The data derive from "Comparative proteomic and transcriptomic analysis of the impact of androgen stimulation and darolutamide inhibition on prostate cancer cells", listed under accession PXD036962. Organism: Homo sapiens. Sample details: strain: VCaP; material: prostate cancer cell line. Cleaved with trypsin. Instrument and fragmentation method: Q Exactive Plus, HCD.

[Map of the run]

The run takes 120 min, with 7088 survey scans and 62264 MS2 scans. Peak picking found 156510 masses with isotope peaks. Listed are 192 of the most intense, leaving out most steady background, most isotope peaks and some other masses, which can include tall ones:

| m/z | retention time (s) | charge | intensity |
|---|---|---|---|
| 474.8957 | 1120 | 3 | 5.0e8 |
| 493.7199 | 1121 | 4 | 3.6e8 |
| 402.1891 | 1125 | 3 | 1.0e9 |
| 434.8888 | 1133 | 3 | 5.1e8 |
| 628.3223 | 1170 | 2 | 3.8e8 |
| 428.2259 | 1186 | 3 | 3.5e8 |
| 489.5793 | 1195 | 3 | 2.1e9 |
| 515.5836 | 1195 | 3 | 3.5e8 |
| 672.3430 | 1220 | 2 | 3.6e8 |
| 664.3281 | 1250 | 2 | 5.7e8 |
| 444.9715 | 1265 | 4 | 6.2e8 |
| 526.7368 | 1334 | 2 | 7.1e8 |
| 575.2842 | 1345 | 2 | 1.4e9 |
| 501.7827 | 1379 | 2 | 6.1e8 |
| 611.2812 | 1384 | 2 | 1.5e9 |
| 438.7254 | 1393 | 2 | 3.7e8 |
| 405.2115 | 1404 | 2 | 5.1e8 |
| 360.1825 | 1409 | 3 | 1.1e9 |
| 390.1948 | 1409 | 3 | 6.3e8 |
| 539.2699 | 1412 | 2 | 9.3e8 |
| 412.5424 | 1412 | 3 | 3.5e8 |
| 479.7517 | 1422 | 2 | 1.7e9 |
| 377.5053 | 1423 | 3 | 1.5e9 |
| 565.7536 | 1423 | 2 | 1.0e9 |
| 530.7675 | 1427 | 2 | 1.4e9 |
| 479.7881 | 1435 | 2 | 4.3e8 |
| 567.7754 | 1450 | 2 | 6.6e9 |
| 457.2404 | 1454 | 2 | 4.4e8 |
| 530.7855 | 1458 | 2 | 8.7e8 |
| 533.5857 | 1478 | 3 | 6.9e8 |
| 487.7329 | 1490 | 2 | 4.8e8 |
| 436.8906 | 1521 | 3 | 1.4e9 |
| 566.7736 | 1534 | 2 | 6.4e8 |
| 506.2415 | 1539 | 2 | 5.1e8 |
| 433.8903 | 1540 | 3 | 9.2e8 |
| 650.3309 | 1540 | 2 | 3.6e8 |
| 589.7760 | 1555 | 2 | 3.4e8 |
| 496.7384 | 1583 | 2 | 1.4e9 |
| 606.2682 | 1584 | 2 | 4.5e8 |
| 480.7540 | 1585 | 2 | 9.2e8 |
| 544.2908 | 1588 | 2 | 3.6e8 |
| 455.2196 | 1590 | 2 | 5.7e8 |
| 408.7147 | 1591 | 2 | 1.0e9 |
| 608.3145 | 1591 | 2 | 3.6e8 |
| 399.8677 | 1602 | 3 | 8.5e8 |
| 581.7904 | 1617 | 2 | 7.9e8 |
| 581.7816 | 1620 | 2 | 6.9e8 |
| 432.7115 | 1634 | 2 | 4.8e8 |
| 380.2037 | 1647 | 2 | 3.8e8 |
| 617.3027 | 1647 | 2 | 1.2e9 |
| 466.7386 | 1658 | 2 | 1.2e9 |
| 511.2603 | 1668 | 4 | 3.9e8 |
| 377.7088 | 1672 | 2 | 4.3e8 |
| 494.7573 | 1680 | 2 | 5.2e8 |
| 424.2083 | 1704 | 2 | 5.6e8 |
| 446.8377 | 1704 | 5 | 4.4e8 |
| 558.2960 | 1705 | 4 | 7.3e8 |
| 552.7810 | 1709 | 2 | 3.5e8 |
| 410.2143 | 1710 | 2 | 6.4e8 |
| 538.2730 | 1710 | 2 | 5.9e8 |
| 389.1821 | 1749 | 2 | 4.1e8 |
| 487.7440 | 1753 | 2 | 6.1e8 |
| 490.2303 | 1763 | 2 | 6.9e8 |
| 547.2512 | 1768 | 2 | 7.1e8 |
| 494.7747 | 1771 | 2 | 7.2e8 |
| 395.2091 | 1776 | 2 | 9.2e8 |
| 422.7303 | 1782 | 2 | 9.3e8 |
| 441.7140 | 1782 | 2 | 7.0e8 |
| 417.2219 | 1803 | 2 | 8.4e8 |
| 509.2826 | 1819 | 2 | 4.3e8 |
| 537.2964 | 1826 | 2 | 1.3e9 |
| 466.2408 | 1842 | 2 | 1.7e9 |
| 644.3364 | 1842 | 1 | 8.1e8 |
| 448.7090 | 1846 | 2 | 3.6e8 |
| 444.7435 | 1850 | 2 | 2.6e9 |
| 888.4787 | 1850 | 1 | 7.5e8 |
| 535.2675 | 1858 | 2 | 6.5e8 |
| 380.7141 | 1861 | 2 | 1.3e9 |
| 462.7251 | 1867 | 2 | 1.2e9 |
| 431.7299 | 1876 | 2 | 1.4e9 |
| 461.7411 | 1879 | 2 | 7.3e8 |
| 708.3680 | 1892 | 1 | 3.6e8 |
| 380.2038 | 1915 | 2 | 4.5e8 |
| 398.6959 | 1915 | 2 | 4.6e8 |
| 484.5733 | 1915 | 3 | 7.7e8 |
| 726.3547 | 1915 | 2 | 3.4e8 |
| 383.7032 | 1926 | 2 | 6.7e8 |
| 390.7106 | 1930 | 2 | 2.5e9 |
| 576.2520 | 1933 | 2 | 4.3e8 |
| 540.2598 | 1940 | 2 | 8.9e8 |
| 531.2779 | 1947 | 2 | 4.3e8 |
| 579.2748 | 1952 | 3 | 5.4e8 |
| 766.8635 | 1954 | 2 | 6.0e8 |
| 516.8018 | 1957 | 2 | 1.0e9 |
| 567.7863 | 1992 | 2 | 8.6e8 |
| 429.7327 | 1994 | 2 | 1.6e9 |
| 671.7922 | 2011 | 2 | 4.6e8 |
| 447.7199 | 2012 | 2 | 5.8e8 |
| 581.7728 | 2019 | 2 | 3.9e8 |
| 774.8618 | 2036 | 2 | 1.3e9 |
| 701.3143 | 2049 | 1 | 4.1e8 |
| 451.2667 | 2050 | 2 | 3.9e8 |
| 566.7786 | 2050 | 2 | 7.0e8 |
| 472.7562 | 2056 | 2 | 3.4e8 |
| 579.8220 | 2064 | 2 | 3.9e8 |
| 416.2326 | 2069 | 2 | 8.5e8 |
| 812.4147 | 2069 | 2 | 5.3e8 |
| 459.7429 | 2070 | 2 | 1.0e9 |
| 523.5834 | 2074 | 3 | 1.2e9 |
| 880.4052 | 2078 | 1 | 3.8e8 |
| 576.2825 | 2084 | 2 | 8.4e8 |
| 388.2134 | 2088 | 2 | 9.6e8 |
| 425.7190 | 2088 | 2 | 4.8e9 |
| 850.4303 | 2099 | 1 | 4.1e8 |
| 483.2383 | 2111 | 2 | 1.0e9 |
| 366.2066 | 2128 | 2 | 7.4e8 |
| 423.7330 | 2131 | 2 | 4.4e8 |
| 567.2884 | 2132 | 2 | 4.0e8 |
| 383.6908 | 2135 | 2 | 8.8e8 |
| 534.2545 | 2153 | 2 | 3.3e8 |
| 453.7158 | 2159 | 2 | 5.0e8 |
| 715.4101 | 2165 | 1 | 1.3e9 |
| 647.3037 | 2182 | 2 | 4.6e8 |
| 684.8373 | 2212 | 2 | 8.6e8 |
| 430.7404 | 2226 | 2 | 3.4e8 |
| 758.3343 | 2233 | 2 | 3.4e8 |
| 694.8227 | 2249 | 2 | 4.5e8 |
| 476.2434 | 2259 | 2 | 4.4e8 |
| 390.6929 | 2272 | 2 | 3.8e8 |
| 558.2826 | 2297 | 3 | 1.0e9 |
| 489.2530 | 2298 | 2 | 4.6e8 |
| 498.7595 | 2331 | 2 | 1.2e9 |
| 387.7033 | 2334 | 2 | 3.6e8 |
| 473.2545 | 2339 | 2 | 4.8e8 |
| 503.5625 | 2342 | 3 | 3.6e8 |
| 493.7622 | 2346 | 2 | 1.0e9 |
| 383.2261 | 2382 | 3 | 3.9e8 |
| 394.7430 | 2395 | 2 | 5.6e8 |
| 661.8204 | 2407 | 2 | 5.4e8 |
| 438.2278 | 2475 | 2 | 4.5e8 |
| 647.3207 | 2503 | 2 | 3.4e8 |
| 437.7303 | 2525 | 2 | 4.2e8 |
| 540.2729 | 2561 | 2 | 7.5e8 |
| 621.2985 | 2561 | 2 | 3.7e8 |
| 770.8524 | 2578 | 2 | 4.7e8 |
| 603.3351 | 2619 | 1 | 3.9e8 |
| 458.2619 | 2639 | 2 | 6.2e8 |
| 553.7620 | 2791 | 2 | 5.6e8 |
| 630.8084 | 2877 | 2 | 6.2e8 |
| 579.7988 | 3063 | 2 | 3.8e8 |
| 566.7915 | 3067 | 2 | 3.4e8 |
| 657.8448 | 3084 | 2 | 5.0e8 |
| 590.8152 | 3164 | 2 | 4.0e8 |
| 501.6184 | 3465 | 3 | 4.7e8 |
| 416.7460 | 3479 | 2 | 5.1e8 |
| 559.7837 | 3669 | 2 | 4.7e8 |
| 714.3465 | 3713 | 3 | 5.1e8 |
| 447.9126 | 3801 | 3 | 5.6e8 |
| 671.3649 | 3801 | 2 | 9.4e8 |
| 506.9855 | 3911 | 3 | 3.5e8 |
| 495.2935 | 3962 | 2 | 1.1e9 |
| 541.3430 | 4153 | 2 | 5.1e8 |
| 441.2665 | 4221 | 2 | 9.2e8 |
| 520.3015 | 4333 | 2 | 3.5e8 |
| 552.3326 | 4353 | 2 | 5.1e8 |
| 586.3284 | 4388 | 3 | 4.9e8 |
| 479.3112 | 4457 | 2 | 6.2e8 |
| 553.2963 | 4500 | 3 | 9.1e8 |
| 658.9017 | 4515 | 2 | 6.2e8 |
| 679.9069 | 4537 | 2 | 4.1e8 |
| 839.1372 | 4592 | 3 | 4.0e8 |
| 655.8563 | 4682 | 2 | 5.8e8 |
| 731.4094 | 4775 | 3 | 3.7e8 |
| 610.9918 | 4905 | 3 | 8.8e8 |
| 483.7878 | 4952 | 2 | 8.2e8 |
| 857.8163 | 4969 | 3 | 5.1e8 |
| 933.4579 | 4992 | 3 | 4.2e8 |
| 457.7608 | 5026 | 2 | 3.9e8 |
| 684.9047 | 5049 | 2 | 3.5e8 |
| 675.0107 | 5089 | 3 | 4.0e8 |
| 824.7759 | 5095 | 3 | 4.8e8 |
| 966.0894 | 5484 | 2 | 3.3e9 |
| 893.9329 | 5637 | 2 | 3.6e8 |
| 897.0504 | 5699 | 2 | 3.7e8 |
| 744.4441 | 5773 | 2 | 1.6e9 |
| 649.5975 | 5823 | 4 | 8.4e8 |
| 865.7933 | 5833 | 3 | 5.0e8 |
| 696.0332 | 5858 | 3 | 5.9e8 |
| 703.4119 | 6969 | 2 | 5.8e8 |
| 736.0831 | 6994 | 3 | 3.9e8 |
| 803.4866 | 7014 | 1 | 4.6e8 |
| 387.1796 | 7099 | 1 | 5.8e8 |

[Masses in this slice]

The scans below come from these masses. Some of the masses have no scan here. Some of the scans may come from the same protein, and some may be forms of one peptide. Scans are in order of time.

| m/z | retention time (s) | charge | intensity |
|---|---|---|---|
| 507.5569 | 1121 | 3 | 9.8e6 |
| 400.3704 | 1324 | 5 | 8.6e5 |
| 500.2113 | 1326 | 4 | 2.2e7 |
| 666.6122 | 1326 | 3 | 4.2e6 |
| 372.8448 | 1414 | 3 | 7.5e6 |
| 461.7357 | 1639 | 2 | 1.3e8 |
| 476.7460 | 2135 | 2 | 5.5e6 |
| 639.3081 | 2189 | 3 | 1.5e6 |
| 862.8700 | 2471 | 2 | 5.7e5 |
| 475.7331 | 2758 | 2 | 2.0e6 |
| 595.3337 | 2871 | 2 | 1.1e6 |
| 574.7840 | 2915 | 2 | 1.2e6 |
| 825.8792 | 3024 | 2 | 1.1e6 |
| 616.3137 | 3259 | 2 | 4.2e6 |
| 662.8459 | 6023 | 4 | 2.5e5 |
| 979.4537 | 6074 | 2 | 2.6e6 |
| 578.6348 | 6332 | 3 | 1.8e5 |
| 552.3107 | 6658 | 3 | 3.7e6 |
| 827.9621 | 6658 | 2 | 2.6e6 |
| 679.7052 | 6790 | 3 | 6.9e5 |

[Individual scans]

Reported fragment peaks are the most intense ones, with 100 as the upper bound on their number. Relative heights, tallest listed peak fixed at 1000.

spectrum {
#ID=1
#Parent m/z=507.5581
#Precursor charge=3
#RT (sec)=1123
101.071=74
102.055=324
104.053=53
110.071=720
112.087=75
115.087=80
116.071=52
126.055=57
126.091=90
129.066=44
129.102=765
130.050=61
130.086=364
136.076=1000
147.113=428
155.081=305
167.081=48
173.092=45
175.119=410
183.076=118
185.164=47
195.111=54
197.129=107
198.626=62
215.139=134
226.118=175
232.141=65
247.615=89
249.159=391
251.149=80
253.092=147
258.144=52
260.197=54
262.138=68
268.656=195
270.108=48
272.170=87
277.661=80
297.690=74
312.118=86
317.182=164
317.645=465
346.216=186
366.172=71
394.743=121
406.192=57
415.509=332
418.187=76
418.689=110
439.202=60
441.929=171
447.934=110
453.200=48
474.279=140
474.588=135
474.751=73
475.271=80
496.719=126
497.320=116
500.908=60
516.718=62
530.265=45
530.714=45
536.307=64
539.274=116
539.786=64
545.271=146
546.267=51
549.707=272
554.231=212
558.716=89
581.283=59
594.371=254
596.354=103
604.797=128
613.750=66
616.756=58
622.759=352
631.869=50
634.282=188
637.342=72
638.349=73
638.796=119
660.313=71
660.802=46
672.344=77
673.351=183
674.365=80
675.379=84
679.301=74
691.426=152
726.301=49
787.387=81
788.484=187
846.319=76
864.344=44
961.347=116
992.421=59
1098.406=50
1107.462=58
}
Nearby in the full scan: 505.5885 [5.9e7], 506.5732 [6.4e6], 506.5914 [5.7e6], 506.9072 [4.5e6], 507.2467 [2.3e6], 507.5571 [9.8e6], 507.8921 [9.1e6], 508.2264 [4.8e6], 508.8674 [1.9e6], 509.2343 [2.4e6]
Peak labels: 147.113 -> y(1) +K; 262.138 -> y(2) +D; 406.192 -> y(4) +GS; 439.202 -> y(8)^2; 992.421 -> y(9) +D; 496.719 -> y(9)^2; 1107.462 -> y(10) +D; 554.231 -> y(10)^2; 622.759 -> y(11)^2 +H; 415.509 -> y(11)^3; 679.301 -> y(12)^2 +L; 453.200 -> y(12)^3; 129.102 -> y(1)-18; 130.086 -> y(1)-17; 613.750 -> y(11)-18^2; 249.159 -> a(2); 102.055 -> imm E; 110.071 -> imm H; 112.087 -> imm R-17; 136.076 -> imm Y
Best candidate: YLHDDREGEGSDK (secure)
Source protein: Thyroid hormone receptor-associated protein 3 (THRAP3, Q9Y2W1)

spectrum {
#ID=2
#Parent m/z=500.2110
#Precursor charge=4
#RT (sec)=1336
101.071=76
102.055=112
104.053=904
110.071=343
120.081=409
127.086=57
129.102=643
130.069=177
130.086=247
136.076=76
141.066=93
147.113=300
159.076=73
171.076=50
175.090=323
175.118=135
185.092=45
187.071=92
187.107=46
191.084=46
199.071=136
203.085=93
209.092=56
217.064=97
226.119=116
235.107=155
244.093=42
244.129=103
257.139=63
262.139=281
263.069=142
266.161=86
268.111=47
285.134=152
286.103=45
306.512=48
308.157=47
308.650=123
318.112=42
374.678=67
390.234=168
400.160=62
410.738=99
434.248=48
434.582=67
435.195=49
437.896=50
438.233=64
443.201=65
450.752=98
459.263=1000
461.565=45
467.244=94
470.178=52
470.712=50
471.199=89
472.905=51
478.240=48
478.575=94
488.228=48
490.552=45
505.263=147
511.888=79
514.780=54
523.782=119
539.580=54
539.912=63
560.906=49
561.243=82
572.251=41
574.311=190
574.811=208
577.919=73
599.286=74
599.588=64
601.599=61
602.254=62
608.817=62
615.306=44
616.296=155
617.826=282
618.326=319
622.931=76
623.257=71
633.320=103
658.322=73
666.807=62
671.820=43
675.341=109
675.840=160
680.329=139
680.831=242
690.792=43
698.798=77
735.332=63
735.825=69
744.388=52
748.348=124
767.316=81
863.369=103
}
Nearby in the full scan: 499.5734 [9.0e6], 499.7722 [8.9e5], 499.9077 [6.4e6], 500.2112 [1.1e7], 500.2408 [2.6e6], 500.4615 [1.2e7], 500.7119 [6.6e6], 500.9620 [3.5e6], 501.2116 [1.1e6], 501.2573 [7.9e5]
Peak labels: 147.113 -> y(1) +K; 262.139 -> y(2) +D; 390.234 -> y(3) +K; 505.263 -> y(4) +D; 633.320 -> y(5) +Q; 748.348 -> y(6) +D; 374.678 -> y(6)^2; 863.369 -> y(7) +D; 698.798 -> y(11)^2; 511.888 -> y(12)^3 +H; 560.906 -> y(13)^3 +F; 622.931 -> y(15)^3 +AD; 203.085 -> b(2) +MA; 318.112 -> b(3) +D; 129.102 -> y(1)-18; 130.086 -> y(1)-17; 244.129 -> y(2)-18; 187.107 -> y(3)-17^2; 615.306 -> y(5)-18; 616.296 -> y(5)-17; 308.157 -> y(5)-18^2; 308.650 -> y(5)-17^2; 175.090 -> a(2); 400.160 -> int(DFH); 471.199 -> int(ADFH); 101.071 -> imm Q; 102.055 -> imm E; 104.053 -> imm M; 110.071 -> imm H; 120.081 -> imm F; 561.243 -> y(13)^3 M+1
Best candidate: MADFHKEEM(+15.99)DDQDKDK (secure)
Source protein: Thyroid hormone receptor-associated protein 3 (THRAP3, Q9Y2W1)

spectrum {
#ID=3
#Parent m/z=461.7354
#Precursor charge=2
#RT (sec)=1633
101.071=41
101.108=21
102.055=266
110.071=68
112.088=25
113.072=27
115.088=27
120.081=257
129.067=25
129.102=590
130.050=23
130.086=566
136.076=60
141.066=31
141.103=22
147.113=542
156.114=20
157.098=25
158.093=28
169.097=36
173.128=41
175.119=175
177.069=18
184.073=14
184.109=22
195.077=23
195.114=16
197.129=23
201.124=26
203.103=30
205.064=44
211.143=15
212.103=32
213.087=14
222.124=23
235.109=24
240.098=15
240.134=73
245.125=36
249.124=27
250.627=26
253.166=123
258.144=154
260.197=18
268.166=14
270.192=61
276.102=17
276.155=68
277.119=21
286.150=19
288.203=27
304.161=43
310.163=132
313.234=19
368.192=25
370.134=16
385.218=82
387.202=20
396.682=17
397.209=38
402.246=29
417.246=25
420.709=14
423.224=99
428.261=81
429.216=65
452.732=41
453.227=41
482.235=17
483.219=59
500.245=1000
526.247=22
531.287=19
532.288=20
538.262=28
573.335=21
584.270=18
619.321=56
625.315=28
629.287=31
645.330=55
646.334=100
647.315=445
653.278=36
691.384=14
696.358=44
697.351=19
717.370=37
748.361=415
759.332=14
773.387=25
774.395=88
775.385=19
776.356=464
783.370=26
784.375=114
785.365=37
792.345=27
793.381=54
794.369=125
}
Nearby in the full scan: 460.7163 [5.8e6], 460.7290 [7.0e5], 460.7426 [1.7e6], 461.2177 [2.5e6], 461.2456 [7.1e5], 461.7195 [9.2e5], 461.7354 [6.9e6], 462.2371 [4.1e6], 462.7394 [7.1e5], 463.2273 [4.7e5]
Peak labels: 147.113 -> y(1) +K; 276.155 -> y(2) +E; 423.224 -> y(3) +F; 653.278 -> y(5) +DD; 270.192 -> b(2) +LR; 385.218 -> b(3) +D; 500.245 -> b(4) +D; 250.627 -> b(4)^2; 647.315 -> b(5) +F; 776.356 -> b(6) +E; 129.102 -> y(1)-18; 130.086 -> y(1)-17; 258.144 -> y(2)-18; 792.345 -> y(6)-17; 396.682 -> y(6)-17^2; 253.166 -> b(2)-17; 368.192 -> b(3)-17; 482.235 -> b(4)-18; 483.219 -> b(4)-17; 759.332 -> b(6)-17; 619.321 -> a(5); 748.361 -> a(6); 452.732 -> precursor-18^2; 249.124 -> int(FE-28); 277.119 -> int(FE); 101.108 -> imm K; 102.055 -> imm E; 112.088 -> imm R-17; 120.081 -> imm F
Best candidate: LRDDFEK (secure)
Source protein: Thyroid hormone receptor-associated protein 3 (THRAP3, Q9Y2W1)

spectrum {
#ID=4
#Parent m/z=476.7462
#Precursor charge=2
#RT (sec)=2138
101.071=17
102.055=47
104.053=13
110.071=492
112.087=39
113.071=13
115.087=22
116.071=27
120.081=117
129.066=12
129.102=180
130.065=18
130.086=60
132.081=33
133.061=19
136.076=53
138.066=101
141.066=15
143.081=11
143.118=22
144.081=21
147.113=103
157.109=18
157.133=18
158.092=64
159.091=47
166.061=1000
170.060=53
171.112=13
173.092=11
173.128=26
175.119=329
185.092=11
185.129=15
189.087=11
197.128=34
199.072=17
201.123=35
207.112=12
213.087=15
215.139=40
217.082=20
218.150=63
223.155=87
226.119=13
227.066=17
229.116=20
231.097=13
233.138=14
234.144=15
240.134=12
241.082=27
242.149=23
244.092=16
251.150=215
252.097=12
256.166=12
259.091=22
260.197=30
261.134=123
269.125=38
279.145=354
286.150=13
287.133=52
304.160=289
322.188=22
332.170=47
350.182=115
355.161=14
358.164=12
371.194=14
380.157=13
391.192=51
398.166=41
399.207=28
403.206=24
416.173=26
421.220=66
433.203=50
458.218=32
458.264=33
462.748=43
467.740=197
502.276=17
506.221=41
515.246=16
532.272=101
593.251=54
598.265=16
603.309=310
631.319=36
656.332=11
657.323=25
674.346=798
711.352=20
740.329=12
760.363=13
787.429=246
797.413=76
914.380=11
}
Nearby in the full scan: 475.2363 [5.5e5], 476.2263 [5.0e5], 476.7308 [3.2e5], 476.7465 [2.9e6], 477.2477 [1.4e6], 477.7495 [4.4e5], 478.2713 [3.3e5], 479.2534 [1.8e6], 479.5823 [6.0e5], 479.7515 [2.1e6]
Peak labels: 175.119 -> y(1) +R; 304.160 -> y(2) +E; 433.203 -> y(3) +E; 532.272 -> y(4) +V; 603.309 -> y(5) +A; 674.346 -> y(6) +A; 787.429 -> y(7) +L; 166.061 -> b(1) +(+27.99)-H; 279.145 -> b(2) +L; 350.182 -> b(3) +A; 421.220 -> b(4) +A; 157.109 -> y(1)-18; 158.092 -> y(1)-17; 286.150 -> y(2)-18; 287.133 -> y(2)-17; 416.173 -> y(3)-17; 515.246 -> y(4)-17; 656.332 -> y(6)-18; 657.323 -> y(6)-17; 261.134 -> b(2)-18; 332.170 -> b(3)-18; 403.206 -> b(4)-18; 502.276 -> b(5)-18; 631.319 -> b(6)-18; 760.363 -> b(7)-18; 138.066 -> a(1); 251.150 -> a(2); 322.188 -> a(3); 467.740 -> precursor-18^2; 115.087 -> int(AA-28); 143.081 -> int(AA); 143.118 -> int(AV-28); 157.133 -> int(LA-28); 171.112 -> int(AV); 185.129 -> int(LA); 201.123 -> int(VE-28); 229.116 -> int(VE); 231.097 -> int(EE-28); 241.082 -> int(EE-18); 242.149 -> int(AAV); 256.166 -> int(LAA); 259.091 -> int(EE); 371.194 -> int(AAVE); 102.055 -> imm E; 110.071 -> imm H; 112.087 -> imm R-17
Best candidate: (+27.99)-HLAAVEER (probable)
Source protein: SWI/SNF complex subunit SMARCC2 (SMARCC2, Q8TAQ2) (or a close relative)

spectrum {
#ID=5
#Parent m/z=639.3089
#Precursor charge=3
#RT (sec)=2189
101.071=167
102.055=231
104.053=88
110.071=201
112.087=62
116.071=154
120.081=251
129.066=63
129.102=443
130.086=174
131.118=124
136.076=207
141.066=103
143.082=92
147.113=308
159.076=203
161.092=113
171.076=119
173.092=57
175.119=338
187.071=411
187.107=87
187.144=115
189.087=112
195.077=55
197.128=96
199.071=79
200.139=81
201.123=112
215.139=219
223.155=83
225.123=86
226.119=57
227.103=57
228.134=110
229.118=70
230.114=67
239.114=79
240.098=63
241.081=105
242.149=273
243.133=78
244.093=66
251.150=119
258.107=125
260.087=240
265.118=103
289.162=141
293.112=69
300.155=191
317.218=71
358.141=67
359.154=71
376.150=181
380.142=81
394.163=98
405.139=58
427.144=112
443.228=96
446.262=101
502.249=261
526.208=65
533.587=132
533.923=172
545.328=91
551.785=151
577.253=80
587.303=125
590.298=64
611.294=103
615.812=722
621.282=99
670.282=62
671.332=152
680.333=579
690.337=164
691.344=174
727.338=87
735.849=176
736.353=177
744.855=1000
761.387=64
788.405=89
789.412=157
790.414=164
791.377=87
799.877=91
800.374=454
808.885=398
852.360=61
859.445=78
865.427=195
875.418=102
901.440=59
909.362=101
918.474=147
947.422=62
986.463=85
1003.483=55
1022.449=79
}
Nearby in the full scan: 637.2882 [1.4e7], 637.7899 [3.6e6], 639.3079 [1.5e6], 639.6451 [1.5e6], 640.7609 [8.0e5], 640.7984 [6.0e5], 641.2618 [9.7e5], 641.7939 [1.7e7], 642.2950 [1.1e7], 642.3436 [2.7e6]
Peak labels: 175.119 -> y(1) +R; 1003.483 -> y(10); 502.249 -> y(10)^2; 551.785 -> y(11)^2 +V; 587.303 -> y(12)^2 +A; 615.812 -> y(13)^2 +G; 680.333 -> y(14)^2 +E; 744.855 -> y(15)^2 +E; 808.885 -> y(16)^2 +Q; 865.427 -> y(17)^2 +L; 187.071 -> b(2) +GE; 300.155 -> b(3) +L; 986.463 -> y(10)-17; 671.332 -> y(14)-18^2; 735.849 -> y(15)-18^2; 799.877 -> y(16)-18^2; 800.374 -> y(16)-17^2; 159.076 -> a(2); 228.134 -> int(GAV); 240.098 -> int(EGA-18); 258.107 -> int(EGA); 101.071 -> imm Q; 102.055 -> imm E; 112.087 -> imm R-17; 736.353 -> y(15)-18^2 M+1
Best candidate: GELQEEGAVGGAAEETGRR (secure)
Source protein: Pecanex-like protein 3 (PCNX3, Q9H6A9)

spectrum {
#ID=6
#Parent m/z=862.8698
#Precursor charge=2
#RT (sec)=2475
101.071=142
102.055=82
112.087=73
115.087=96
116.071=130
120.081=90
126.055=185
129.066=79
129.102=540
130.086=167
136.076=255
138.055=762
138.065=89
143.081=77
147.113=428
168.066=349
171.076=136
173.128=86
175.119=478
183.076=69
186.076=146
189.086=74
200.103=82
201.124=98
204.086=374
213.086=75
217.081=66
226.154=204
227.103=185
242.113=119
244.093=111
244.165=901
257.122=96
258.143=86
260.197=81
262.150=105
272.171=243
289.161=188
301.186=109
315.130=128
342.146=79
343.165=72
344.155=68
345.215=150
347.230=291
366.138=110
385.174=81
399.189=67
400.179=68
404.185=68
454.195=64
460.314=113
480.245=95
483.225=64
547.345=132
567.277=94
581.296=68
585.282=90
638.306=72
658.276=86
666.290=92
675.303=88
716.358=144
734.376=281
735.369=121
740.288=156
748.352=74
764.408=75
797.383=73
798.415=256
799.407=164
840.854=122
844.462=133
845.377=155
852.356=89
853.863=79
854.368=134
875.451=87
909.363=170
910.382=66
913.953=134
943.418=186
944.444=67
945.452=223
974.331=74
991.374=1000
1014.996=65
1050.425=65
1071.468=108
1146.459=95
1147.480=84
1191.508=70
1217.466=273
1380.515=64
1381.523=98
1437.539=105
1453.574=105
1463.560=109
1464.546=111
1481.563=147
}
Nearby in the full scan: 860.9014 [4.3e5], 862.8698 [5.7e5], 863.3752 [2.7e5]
Peak labels: 147.113 -> y(1) +K; 244.165 -> y(2) +P; 345.215 -> y(3) +T; 734.376 -> y(6) +PEY; 658.276 -> b(5); 991.374 -> b(7) +W(+31.99)D; 1217.466 -> b(9) +PE; 1380.515 -> b(10) +Y; 1481.563 -> b(11) +T; 129.102 -> y(1)-18; 130.086 -> y(1)-17; 226.154 -> y(2)-18; 716.358 -> y(6)-18; 1050.425 -> y(8)-17; 974.331 -> b(7)-17; 1463.560 -> b(11)-18; 1464.546 -> b(11)-17; 1453.574 -> a(11); 853.863 -> precursor-18^2; 854.368 -> precursor-17^2; 102.055 -> imm E; 112.087 -> imm R-17; 136.076 -> imm Y; 1381.523 -> b(10) M+1
Best candidate: NREEEW(+31.99)DPEYTPK (probable)
Source protein: Thyroid hormone receptor-associated protein 3 (THRAP3, Q9Y2W1)

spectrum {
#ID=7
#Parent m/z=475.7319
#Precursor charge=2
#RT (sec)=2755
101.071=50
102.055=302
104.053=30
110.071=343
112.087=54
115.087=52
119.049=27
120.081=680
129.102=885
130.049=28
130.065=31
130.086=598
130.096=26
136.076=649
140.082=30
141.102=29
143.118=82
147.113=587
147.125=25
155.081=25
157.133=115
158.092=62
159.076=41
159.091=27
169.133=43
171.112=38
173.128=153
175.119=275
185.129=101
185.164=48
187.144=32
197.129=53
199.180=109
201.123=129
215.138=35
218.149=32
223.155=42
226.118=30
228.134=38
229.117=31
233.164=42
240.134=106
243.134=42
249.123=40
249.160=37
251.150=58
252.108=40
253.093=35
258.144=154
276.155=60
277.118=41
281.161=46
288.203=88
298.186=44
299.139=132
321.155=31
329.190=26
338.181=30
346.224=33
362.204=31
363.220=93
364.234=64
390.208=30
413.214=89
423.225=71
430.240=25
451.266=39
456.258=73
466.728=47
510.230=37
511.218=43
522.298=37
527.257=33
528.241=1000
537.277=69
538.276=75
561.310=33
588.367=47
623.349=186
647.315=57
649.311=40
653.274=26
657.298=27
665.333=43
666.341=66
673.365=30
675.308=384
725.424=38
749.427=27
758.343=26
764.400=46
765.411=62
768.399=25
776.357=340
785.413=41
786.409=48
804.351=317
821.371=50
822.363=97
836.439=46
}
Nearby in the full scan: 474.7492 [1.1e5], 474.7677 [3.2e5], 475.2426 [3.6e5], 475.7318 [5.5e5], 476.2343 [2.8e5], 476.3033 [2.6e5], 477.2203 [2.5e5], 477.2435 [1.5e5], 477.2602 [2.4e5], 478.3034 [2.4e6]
Compared with scan 3, the neutral mass is about 27.99 Da heavier. The peaks in common include scan 3's y(1), y(2), y(3) and y(5). Moved by the same mass: scan 3's b(2) to 298.186, b(3) to 413.214, b(4) to 528.241, b(5) to 675.308, b(6) to 804.351.
Peak labels: 147.113 -> y(1) +K; 276.155 -> y(2) +E; 423.225 -> y(3) +F; 653.274 -> y(5) +DD; 298.186 -> b(2) +(+27.99)-LR; 413.214 -> b(3) +D; 528.241 -> b(4) +D; 675.308 -> b(5) +F; 804.351 -> b(6) +E; 129.102 -> y(1)-18; 130.086 -> y(1)-17; 258.144 -> y(2)-18; 281.161 -> b(2)-17; 510.230 -> b(4)-18; 511.218 -> b(4)-17; 657.298 -> b(5)-18; 647.315 -> a(5); 776.357 -> a(6); 466.728 -> precursor-18^2; 102.055 -> imm E; 112.087 -> imm R-17; 120.081 -> imm F
Best candidate: (+27.99)-LRDDFEK (probable)
Source protein: Thyroid hormone receptor-associated protein 3 (THRAP3, Q9Y2W1)

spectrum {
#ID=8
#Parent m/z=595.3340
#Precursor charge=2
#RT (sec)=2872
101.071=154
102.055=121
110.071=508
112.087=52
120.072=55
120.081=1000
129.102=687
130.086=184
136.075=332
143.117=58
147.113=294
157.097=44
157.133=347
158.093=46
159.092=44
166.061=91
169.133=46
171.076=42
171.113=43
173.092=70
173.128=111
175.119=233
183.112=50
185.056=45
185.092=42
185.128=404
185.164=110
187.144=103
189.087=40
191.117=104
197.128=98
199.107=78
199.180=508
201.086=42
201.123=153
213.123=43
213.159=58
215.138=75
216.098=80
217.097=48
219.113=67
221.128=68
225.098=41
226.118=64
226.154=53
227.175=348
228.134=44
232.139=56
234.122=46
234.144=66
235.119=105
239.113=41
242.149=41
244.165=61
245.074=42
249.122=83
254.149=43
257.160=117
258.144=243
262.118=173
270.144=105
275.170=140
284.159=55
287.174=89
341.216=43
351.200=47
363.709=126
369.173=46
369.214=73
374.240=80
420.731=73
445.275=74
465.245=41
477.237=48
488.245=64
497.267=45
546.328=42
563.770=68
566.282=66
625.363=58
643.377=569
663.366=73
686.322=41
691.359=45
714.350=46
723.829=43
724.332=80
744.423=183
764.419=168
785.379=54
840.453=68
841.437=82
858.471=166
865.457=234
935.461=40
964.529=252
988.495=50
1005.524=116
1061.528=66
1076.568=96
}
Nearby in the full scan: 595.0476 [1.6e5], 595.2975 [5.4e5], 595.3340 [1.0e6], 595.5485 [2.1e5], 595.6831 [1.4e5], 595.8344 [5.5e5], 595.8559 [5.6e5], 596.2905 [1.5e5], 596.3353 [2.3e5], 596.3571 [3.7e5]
Peak labels: 147.113 -> y(1) +K; 275.170 -> y(2) +Q; 374.240 -> y(3) +V; 445.275 -> y(4) +A; 546.328 -> y(5) +T; 643.377 -> y(6) +P; 744.423 -> y(7) +T; 858.471 -> y(8) +N; 1005.524 -> y(9) +F; 1076.568 -> y(10) +A; 185.128 -> b(2) +IA; 129.102 -> y(1)-18; 130.086 -> y(1)-17; 257.160 -> y(2)-18; 258.144 -> y(2)-17; 625.363 -> y(6)-18; 363.709 -> y(7)-18^2; 840.453 -> y(8)-18; 841.437 -> y(8)-17; 420.731 -> y(8)-18^2; 988.495 -> y(9)-17; 157.133 -> a(2); 270.144 -> int(PTA); 369.214 -> int(PTAV); 101.071 -> imm Q; 120.081 -> imm F
Best candidate: IAFNTPTAVQK (secure)
Source protein: Integral membrane protein 2A (ITM2A, O43736)

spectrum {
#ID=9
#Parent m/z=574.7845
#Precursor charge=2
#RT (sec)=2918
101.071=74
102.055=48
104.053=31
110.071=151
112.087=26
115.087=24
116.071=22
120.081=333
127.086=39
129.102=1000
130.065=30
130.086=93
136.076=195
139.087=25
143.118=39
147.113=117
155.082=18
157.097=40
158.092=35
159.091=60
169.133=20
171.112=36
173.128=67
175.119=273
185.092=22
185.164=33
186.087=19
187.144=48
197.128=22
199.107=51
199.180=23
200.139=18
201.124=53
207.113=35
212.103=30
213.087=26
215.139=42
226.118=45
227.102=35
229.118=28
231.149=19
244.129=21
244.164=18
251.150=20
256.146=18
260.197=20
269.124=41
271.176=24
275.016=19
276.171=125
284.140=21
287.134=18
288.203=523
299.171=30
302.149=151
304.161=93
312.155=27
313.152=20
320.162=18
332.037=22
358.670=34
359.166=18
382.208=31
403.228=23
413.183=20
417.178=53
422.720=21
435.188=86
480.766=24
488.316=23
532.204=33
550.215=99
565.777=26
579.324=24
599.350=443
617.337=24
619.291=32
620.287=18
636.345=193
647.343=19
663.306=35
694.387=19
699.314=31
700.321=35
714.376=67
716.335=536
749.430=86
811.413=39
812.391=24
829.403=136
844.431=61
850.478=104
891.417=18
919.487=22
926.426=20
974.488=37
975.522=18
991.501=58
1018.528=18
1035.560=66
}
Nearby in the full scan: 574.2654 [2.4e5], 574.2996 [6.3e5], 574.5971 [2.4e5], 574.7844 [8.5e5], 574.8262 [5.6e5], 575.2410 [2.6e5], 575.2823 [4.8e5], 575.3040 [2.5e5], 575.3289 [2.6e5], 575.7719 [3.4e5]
Peak labels: 175.119 -> y(1) +R; 288.203 -> y(2) +L; 403.228 -> y(3) +D; 599.350 -> y(5) +PV; 714.376 -> y(6) +D; 829.403 -> y(7) +D; 320.162 -> b(2) +(+27.99)-YK; 435.188 -> b(3) +D; 550.215 -> b(4) +D; 158.092 -> y(1)-17; 271.176 -> y(2)-17; 302.149 -> b(2)-18; 417.178 -> b(3)-18; 532.204 -> b(4)-18; 565.777 -> precursor-18^2; 312.155 -> int(DPV); 112.087 -> imm R-17; 136.076 -> imm Y
Best candidate: (+27.99)-YKDDPVDLR (probable)
Source protein: Thyroid hormone receptor-associated protein 3 (THRAP3, Q9Y2W1)

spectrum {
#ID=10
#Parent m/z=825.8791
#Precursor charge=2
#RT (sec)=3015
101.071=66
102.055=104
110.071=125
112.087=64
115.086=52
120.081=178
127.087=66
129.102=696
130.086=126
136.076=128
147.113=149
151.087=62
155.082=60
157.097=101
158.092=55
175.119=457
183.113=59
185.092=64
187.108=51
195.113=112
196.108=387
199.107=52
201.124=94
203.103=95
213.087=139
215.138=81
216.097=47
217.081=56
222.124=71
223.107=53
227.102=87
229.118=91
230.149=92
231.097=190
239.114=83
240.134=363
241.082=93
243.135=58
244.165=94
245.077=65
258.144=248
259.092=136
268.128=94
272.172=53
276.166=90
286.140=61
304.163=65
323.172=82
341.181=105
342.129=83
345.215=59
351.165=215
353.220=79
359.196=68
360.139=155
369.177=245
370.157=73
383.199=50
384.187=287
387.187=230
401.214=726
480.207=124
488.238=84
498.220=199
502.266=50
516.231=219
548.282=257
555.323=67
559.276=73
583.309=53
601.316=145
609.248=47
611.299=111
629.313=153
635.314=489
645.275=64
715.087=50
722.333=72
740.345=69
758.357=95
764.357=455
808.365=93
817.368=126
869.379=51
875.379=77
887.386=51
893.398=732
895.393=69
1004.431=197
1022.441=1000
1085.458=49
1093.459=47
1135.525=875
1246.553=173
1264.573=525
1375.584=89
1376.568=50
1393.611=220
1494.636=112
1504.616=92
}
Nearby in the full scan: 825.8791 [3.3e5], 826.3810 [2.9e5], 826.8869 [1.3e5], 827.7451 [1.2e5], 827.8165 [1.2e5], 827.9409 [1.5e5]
Peak labels: 175.119 -> y(1) +R; 304.163 -> y(2) +E; 401.214 -> y(3) +P; 548.282 -> y(4) +F; 635.314 -> y(5) +S; 764.357 -> y(6) +E; 893.398 -> y(7) +E; 1022.441 -> y(8) +E; 1135.525 -> y(9) +L; 1264.573 -> y(10) +E; 1393.611 -> y(11) +E; 157.097 -> b(1) +(+27.99)-K; 258.144 -> b(2) +T; 387.187 -> b(3) +E; 516.231 -> b(4) +E; 629.313 -> b(5) +L; 758.357 -> b(6) +E; 158.092 -> y(1)-17; 384.187 -> y(3)-17; 1004.431 -> y(8)-18; 1246.553 -> y(10)-18; 240.134 -> b(2)-18; 369.177 -> b(3)-18; 370.157 -> b(3)-17; 498.220 -> b(4)-18; 611.299 -> b(5)-18; 740.345 -> b(6)-18; 869.379 -> b(7)-18; 1085.458 -> b(9)-18; 129.102 -> a(1); 230.149 -> a(2); 359.196 -> a(3); 488.238 -> a(4); 601.316 -> a(5); 817.368 -> precursor-17^2; 199.107 -> int(PE-28); 203.103 -> int(TE-28); 213.087 -> int(TE-18); 215.138 -> int(EL-28); 217.081 -> int(ES); 227.102 -> int(PE); 231.097 -> int(TE); 241.082 -> int(EE-18); 243.135 -> int(EL); 259.092 -> int(EE); 342.129 -> int(TEE-18); 360.139 -> int(TEE); 102.055 -> imm E; 112.087 -> imm R-17; 120.081 -> imm F
Best candidate: (+27.99)-KTEELEEESFPER (probable)
Source protein: Thyroid hormone receptor-associated protein 3 (THRAP3, Q9Y2W1)

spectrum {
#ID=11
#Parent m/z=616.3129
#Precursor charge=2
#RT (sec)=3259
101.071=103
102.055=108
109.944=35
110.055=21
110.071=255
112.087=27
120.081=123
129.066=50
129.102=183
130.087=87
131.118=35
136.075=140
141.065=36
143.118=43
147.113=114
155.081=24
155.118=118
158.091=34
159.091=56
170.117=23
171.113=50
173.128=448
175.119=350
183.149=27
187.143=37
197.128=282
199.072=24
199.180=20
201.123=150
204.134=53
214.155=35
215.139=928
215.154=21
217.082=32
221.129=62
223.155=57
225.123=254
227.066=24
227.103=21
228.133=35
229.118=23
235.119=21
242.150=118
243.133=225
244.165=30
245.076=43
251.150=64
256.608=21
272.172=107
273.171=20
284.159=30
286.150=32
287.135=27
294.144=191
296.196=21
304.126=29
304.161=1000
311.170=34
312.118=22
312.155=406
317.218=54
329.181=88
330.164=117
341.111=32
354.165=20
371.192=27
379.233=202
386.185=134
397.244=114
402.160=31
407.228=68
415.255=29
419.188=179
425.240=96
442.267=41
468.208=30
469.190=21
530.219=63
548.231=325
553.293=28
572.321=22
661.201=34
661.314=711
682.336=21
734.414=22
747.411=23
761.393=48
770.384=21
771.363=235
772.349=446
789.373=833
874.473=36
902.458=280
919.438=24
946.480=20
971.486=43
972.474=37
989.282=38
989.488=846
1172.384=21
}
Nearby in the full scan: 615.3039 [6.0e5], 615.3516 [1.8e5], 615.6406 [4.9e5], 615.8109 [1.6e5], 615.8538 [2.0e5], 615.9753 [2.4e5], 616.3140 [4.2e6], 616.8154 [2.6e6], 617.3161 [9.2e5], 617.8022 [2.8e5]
Peak labels: 175.119 -> y(1) +R; 304.161 -> y(2) +E; 419.188 -> y(3) +D; 548.231 -> y(4) +E; 661.314 -> y(5) +I; 789.373 -> y(6) +Q; 902.458 -> y(7) +I; 989.488 -> y(8) +S; 243.133 -> b(2) +EL; 330.164 -> b(3) +S; 158.091 -> y(1)-17; 286.150 -> y(2)-18; 287.135 -> y(2)-17; 402.160 -> y(3)-17; 530.219 -> y(4)-18; 771.363 -> y(6)-18; 772.349 -> y(6)-17; 386.185 -> y(6)-18^2; 971.486 -> y(8)-18; 225.123 -> b(2)-18; 312.155 -> b(3)-18; 425.240 -> b(4)-18; 553.293 -> b(5)-18; 102.055 -> a(1); 215.139 -> a(2); 173.128 -> int(LS-28); 201.123 -> int(LS); 214.155 -> int(IQ-28); 217.082 -> int(ED-28); 227.066 -> int(ED-18); 242.150 -> int(IQ); 245.076 -> int(ED); 311.170 -> int(SIQ-18); 329.181 -> int(SIQ); 371.192 -> int(QIE); 442.267 -> int(LSIQ); 101.071 -> imm Q; 112.087 -> imm R-17
Best candidate: ELSIQIEDER (secure)
Source protein: Cingulin (CGN, Q9P2M7)

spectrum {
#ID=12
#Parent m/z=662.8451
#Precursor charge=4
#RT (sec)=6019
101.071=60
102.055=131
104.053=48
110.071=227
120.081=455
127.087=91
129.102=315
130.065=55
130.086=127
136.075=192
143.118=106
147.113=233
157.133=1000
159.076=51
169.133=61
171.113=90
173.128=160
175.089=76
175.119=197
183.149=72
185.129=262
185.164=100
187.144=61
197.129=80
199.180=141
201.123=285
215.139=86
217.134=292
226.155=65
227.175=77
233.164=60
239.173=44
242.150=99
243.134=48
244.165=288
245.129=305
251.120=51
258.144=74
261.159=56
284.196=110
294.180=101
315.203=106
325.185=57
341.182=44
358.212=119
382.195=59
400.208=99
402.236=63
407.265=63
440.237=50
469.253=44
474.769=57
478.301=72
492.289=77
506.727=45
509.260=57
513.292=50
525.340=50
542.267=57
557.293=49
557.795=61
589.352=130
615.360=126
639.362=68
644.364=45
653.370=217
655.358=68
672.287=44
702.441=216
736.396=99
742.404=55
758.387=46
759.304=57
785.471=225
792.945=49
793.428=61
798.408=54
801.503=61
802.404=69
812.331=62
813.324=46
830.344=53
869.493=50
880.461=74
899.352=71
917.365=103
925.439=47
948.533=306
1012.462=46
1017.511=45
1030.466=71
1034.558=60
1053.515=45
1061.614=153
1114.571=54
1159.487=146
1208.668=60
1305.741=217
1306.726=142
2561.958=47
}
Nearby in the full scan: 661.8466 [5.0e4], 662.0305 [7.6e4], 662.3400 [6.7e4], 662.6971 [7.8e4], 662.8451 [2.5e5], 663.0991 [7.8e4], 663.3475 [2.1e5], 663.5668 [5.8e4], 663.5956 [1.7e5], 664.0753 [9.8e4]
Peak labels: 147.113 -> y(1) +K; 294.180 -> y(2) +F; 407.265 -> y(3) +L; 478.301 -> y(4) +A; 615.360 -> y(5) +H; 785.471 -> y(7) +GL; 948.533 -> y(8) +Y; 474.769 -> y(8)^2; 1061.614 -> y(9) +L; 1208.668 -> y(10) +F; 1305.741 -> y(11) +P; 653.370 -> y(11)^2; 185.129 -> b(2) +AL; 242.150 -> b(3) +G; 1017.511 -> b(20)^2; 129.102 -> y(1)-18; 130.086 -> y(1)-17; 325.185 -> b(4)-18; 157.133 -> a(2); 358.212 -> int(PFL); 469.253 -> int(HALF); 102.055 -> imm E; 104.053 -> imm M; 110.071 -> imm H; 120.081 -> imm F; 136.075 -> imm Y
Best candidate: ALGTASHSMSASLEPFLYGLHALFK (secure)
Source protein: Pecanex-like protein 3 (PCNX3, Q9H6A9)

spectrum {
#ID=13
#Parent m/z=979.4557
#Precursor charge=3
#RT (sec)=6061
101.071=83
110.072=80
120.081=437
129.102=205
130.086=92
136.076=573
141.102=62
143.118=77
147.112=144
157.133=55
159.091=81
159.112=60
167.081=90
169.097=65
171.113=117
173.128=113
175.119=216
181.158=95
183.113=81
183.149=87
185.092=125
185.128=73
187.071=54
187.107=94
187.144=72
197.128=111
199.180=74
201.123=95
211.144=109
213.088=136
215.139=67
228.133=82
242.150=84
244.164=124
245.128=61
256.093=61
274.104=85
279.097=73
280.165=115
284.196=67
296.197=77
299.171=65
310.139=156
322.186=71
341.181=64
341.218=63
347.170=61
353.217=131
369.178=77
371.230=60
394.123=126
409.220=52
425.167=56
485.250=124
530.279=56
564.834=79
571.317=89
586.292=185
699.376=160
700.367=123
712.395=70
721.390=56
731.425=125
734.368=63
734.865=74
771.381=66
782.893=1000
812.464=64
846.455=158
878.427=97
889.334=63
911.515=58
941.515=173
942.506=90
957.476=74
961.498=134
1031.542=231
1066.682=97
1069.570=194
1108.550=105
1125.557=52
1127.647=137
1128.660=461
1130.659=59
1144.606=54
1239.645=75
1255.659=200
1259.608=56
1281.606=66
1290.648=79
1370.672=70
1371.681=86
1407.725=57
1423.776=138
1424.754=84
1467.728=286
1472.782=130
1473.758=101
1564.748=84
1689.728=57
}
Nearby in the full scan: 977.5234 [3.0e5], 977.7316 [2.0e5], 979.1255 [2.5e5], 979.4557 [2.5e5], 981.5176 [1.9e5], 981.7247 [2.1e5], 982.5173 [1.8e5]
Peak labels: 175.119 -> y(1) +R; 700.367 -> y(5); 771.381 -> y(6) +A; 878.427 -> y(14)^2; 187.071 -> b(2) +AD; 274.104 -> b(3) +S; 256.093 -> b(3)-18; 369.178 -> b(4)-18; 101.071 -> imm Q; 110.072 -> imm H; 120.081 -> imm F; 159.091 -> imm W
Best candidate: ADSIFTEEGETPAWLEQM(+15.99)IAHTTWR as its M+1 isotope (uncertain)
Source protein: Negative elongation factor C/D (NELFCD, Q8IXH7), if the peptide is right

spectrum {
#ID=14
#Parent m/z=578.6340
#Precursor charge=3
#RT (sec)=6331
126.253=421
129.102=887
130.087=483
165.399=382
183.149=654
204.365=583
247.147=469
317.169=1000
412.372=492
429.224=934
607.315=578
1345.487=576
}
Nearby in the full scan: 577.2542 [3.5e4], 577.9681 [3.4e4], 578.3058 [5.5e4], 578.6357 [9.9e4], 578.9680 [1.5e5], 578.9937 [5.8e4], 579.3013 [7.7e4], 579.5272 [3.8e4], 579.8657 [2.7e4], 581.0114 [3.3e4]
Peak labels: 317.169 -> y(5)^2; 607.315 -> b(11)^2; 129.102 -> y(1)-18; 130.087 -> y(1)-17
Best candidate: KGEAQQSNKELQNMK as its M+1 isotope (uncertain)
Source protein: Cingulin (CGN, Q9P2M7), if the peptide is right

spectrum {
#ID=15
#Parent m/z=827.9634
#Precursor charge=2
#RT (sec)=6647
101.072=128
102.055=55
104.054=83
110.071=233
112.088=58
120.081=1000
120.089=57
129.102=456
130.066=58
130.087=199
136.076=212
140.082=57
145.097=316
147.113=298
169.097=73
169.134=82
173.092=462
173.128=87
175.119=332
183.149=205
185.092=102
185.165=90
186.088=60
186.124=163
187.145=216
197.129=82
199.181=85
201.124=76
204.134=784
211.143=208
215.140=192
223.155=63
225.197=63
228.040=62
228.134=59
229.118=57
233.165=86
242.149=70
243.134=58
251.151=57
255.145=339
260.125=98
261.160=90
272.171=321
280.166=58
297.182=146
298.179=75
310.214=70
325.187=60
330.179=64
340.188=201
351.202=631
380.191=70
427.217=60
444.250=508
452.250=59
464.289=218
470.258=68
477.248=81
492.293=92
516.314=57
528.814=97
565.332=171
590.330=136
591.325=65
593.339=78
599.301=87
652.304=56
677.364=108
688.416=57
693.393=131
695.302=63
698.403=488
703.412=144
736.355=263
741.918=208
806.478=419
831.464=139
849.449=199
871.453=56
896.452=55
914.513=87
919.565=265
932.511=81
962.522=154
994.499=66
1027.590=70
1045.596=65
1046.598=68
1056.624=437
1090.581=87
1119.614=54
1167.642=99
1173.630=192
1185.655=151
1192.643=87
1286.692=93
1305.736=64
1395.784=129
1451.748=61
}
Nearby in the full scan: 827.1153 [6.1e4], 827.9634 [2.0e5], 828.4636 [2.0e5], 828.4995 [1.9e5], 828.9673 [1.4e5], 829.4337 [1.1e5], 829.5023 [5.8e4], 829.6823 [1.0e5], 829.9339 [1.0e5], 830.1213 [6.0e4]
Peak labels: 147.113 -> y(1) +K; 204.134 -> y(2) +G; 351.202 -> y(3) +F; 464.289 -> y(4) +L; 565.332 -> y(5) +T; 693.393 -> y(6) +Q; 806.478 -> y(7) +L; 919.565 -> y(8) +I; 1056.624 -> y(9) +H; 528.814 -> y(9)^2; 1185.655 -> y(10) +E; 593.339 -> y(10)^2; 1395.784 -> y(12) +PL; 698.403 -> y(12)^2; 741.918 -> y(13)^2 +S; 173.092 -> b(2) +TA; 260.125 -> b(3) +S; 470.258 -> b(5) +PL; 599.301 -> b(6) +E; 736.355 -> b(7) +H; 849.449 -> b(8) +I; 962.522 -> b(9) +L; 1090.581 -> b(10) +Q; 129.102 -> y(1)-18; 130.087 -> y(1)-17; 186.124 -> y(2)-18; 1167.642 -> y(10)-18; 452.250 -> b(5)-18; 1173.630 -> b(11)-18; 1286.692 -> b(12)-18; 145.097 -> a(2); 183.149 -> int(PL-28); 185.092 -> int(SP); 187.145 -> int(TL-28); 197.129 -> int(TL-18); 211.143 -> int(PL); 215.140 -> int(TL); 223.155 -> int(HI-28); 233.165 -> int(LF-28); 242.149 -> int(LQ); 243.134 -> int(LE); 251.151 -> int(HI); 261.160 -> int(LF); 340.188 -> int(PLE); 380.191 -> int(LEH); 427.217 -> int(SPLE); 477.248 -> int(PLEH); 492.293 -> int(HILQ); 590.330 -> int(PLEHI); 703.412 -> int(PLEHIL); 101.072 -> imm Q; 102.055 -> imm E; 110.071 -> imm H; 120.081 -> imm F
Best candidate: TASPLEHILQTLFGK (secure)
Source protein: Death-inducer obliterator 1 (DIDO1, Q9BTC0)

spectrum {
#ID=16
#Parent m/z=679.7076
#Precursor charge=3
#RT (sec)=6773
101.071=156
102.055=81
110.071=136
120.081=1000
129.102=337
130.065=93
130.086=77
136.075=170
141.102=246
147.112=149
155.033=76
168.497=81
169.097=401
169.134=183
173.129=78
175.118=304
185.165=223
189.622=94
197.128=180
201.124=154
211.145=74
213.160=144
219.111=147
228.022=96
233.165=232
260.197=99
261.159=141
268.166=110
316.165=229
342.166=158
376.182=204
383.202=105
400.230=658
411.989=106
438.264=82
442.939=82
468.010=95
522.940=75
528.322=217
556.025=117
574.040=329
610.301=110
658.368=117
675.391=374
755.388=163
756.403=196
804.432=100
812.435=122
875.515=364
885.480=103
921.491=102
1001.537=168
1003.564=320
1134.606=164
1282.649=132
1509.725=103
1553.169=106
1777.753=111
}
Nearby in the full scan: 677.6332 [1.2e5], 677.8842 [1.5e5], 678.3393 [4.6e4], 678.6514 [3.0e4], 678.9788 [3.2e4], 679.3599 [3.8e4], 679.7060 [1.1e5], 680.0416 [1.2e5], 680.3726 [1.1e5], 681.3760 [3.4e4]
Peak labels: 175.118 -> y(1) +R; 400.230 -> y(4) +PGA; 675.391 -> y(6) +FK; 875.515 -> y(8) +SL; 438.264 -> y(8)^2; 1003.564 -> y(9) +Q; 1134.606 -> y(10) +M; 755.388 -> y(13)^2 +DLF; 885.480 -> y(15)^2 +FL; 197.128 -> b(2) +VP; 268.166 -> b(3) +A; 528.322 -> b(5) +FL; 383.202 -> y(4)-17; 658.368 -> y(6)-17; 169.134 -> a(2); 141.102 -> int(PA-28); 169.097 -> int(PA); 173.129 -> int(SL-28); 201.124 -> int(SL); 219.111 -> int(AF); 233.165 -> int(FL-28); 261.159 -> int(FL); 316.165 -> int(PAF); 101.071 -> imm Q; 120.081 -> imm F
Best candidate: VPAFLDLFMQSLFKPGAR (secure)
Source protein: Negative elongation factor C/D (NELFCD, Q8IXH7)

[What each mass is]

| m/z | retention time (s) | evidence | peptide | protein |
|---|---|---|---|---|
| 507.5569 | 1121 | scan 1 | YLHDDREGEGSDK | THRAP3 |
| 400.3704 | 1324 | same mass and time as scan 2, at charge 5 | MADFHKEEM(+15.99)DDQDKDK | THRAP3 |
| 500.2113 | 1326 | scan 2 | MADFHKEEM(+15.99)DDQDKDK | THRAP3 |
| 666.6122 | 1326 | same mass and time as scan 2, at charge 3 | MADFHKEEM(+15.99)DDQDKDK | THRAP3 |
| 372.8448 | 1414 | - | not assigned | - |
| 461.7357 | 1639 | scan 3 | LRDDFEK | THRAP3 |
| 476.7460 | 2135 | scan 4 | (+27.99)-HLAAVEER | SMARCC2 (or a close relative) |
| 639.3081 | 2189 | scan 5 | GELQEEGAVGGAAEETGRR | PCNX3 |
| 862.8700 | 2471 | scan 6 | NREEEW(+31.99)DPEYTPK | THRAP3 |
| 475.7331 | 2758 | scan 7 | (+27.99)-LRDDFEK | THRAP3 |
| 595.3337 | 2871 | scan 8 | IAFNTPTAVQK | ITM2A |
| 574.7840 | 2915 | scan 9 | (+27.99)-YKDDPVDLR | THRAP3 |
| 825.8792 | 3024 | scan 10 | (+27.99)-KTEELEEESFPER | THRAP3 |
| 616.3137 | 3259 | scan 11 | ELSIQIEDER | CGN |
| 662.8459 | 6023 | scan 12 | ALGTASHSMSASLEPFLYGLHALFK | PCNX3 |
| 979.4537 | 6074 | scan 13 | ADSIFTEEGETPAWLEQM(+15.99)IAHTTWR as its M+1 isotope (uncertain) | NELFCD, if the peptide is right |
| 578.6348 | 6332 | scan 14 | KGEAQQSNKELQNMK as its M+1 isotope (uncertain) | CGN, if the peptide is right |
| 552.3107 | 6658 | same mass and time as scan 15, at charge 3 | TASPLEHILQTLFGK | DIDO1 |
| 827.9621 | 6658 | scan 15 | TASPLEHILQTLFGK | DIDO1 |
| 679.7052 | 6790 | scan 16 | VPAFLDLFMQSLFKPGAR | NELFCD |

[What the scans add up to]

- Scans 1, 2, 3, 6, 7, 9 and 10: 6 peptides of Thyroid hormone receptor-associated protein 3 (THRAP3, Q9Y2W1). These scans cover residues 414-420, 422-437, 486-498, 710-718, 864-876 and 881-893 of its 955 residues.
- Scans 5 and 12: 2 peptides of Pecanex-like protein 3 (PCNX3, Q9H6A9). These scans cover residues 558-576 and 1591-1615 of its 2034 residues.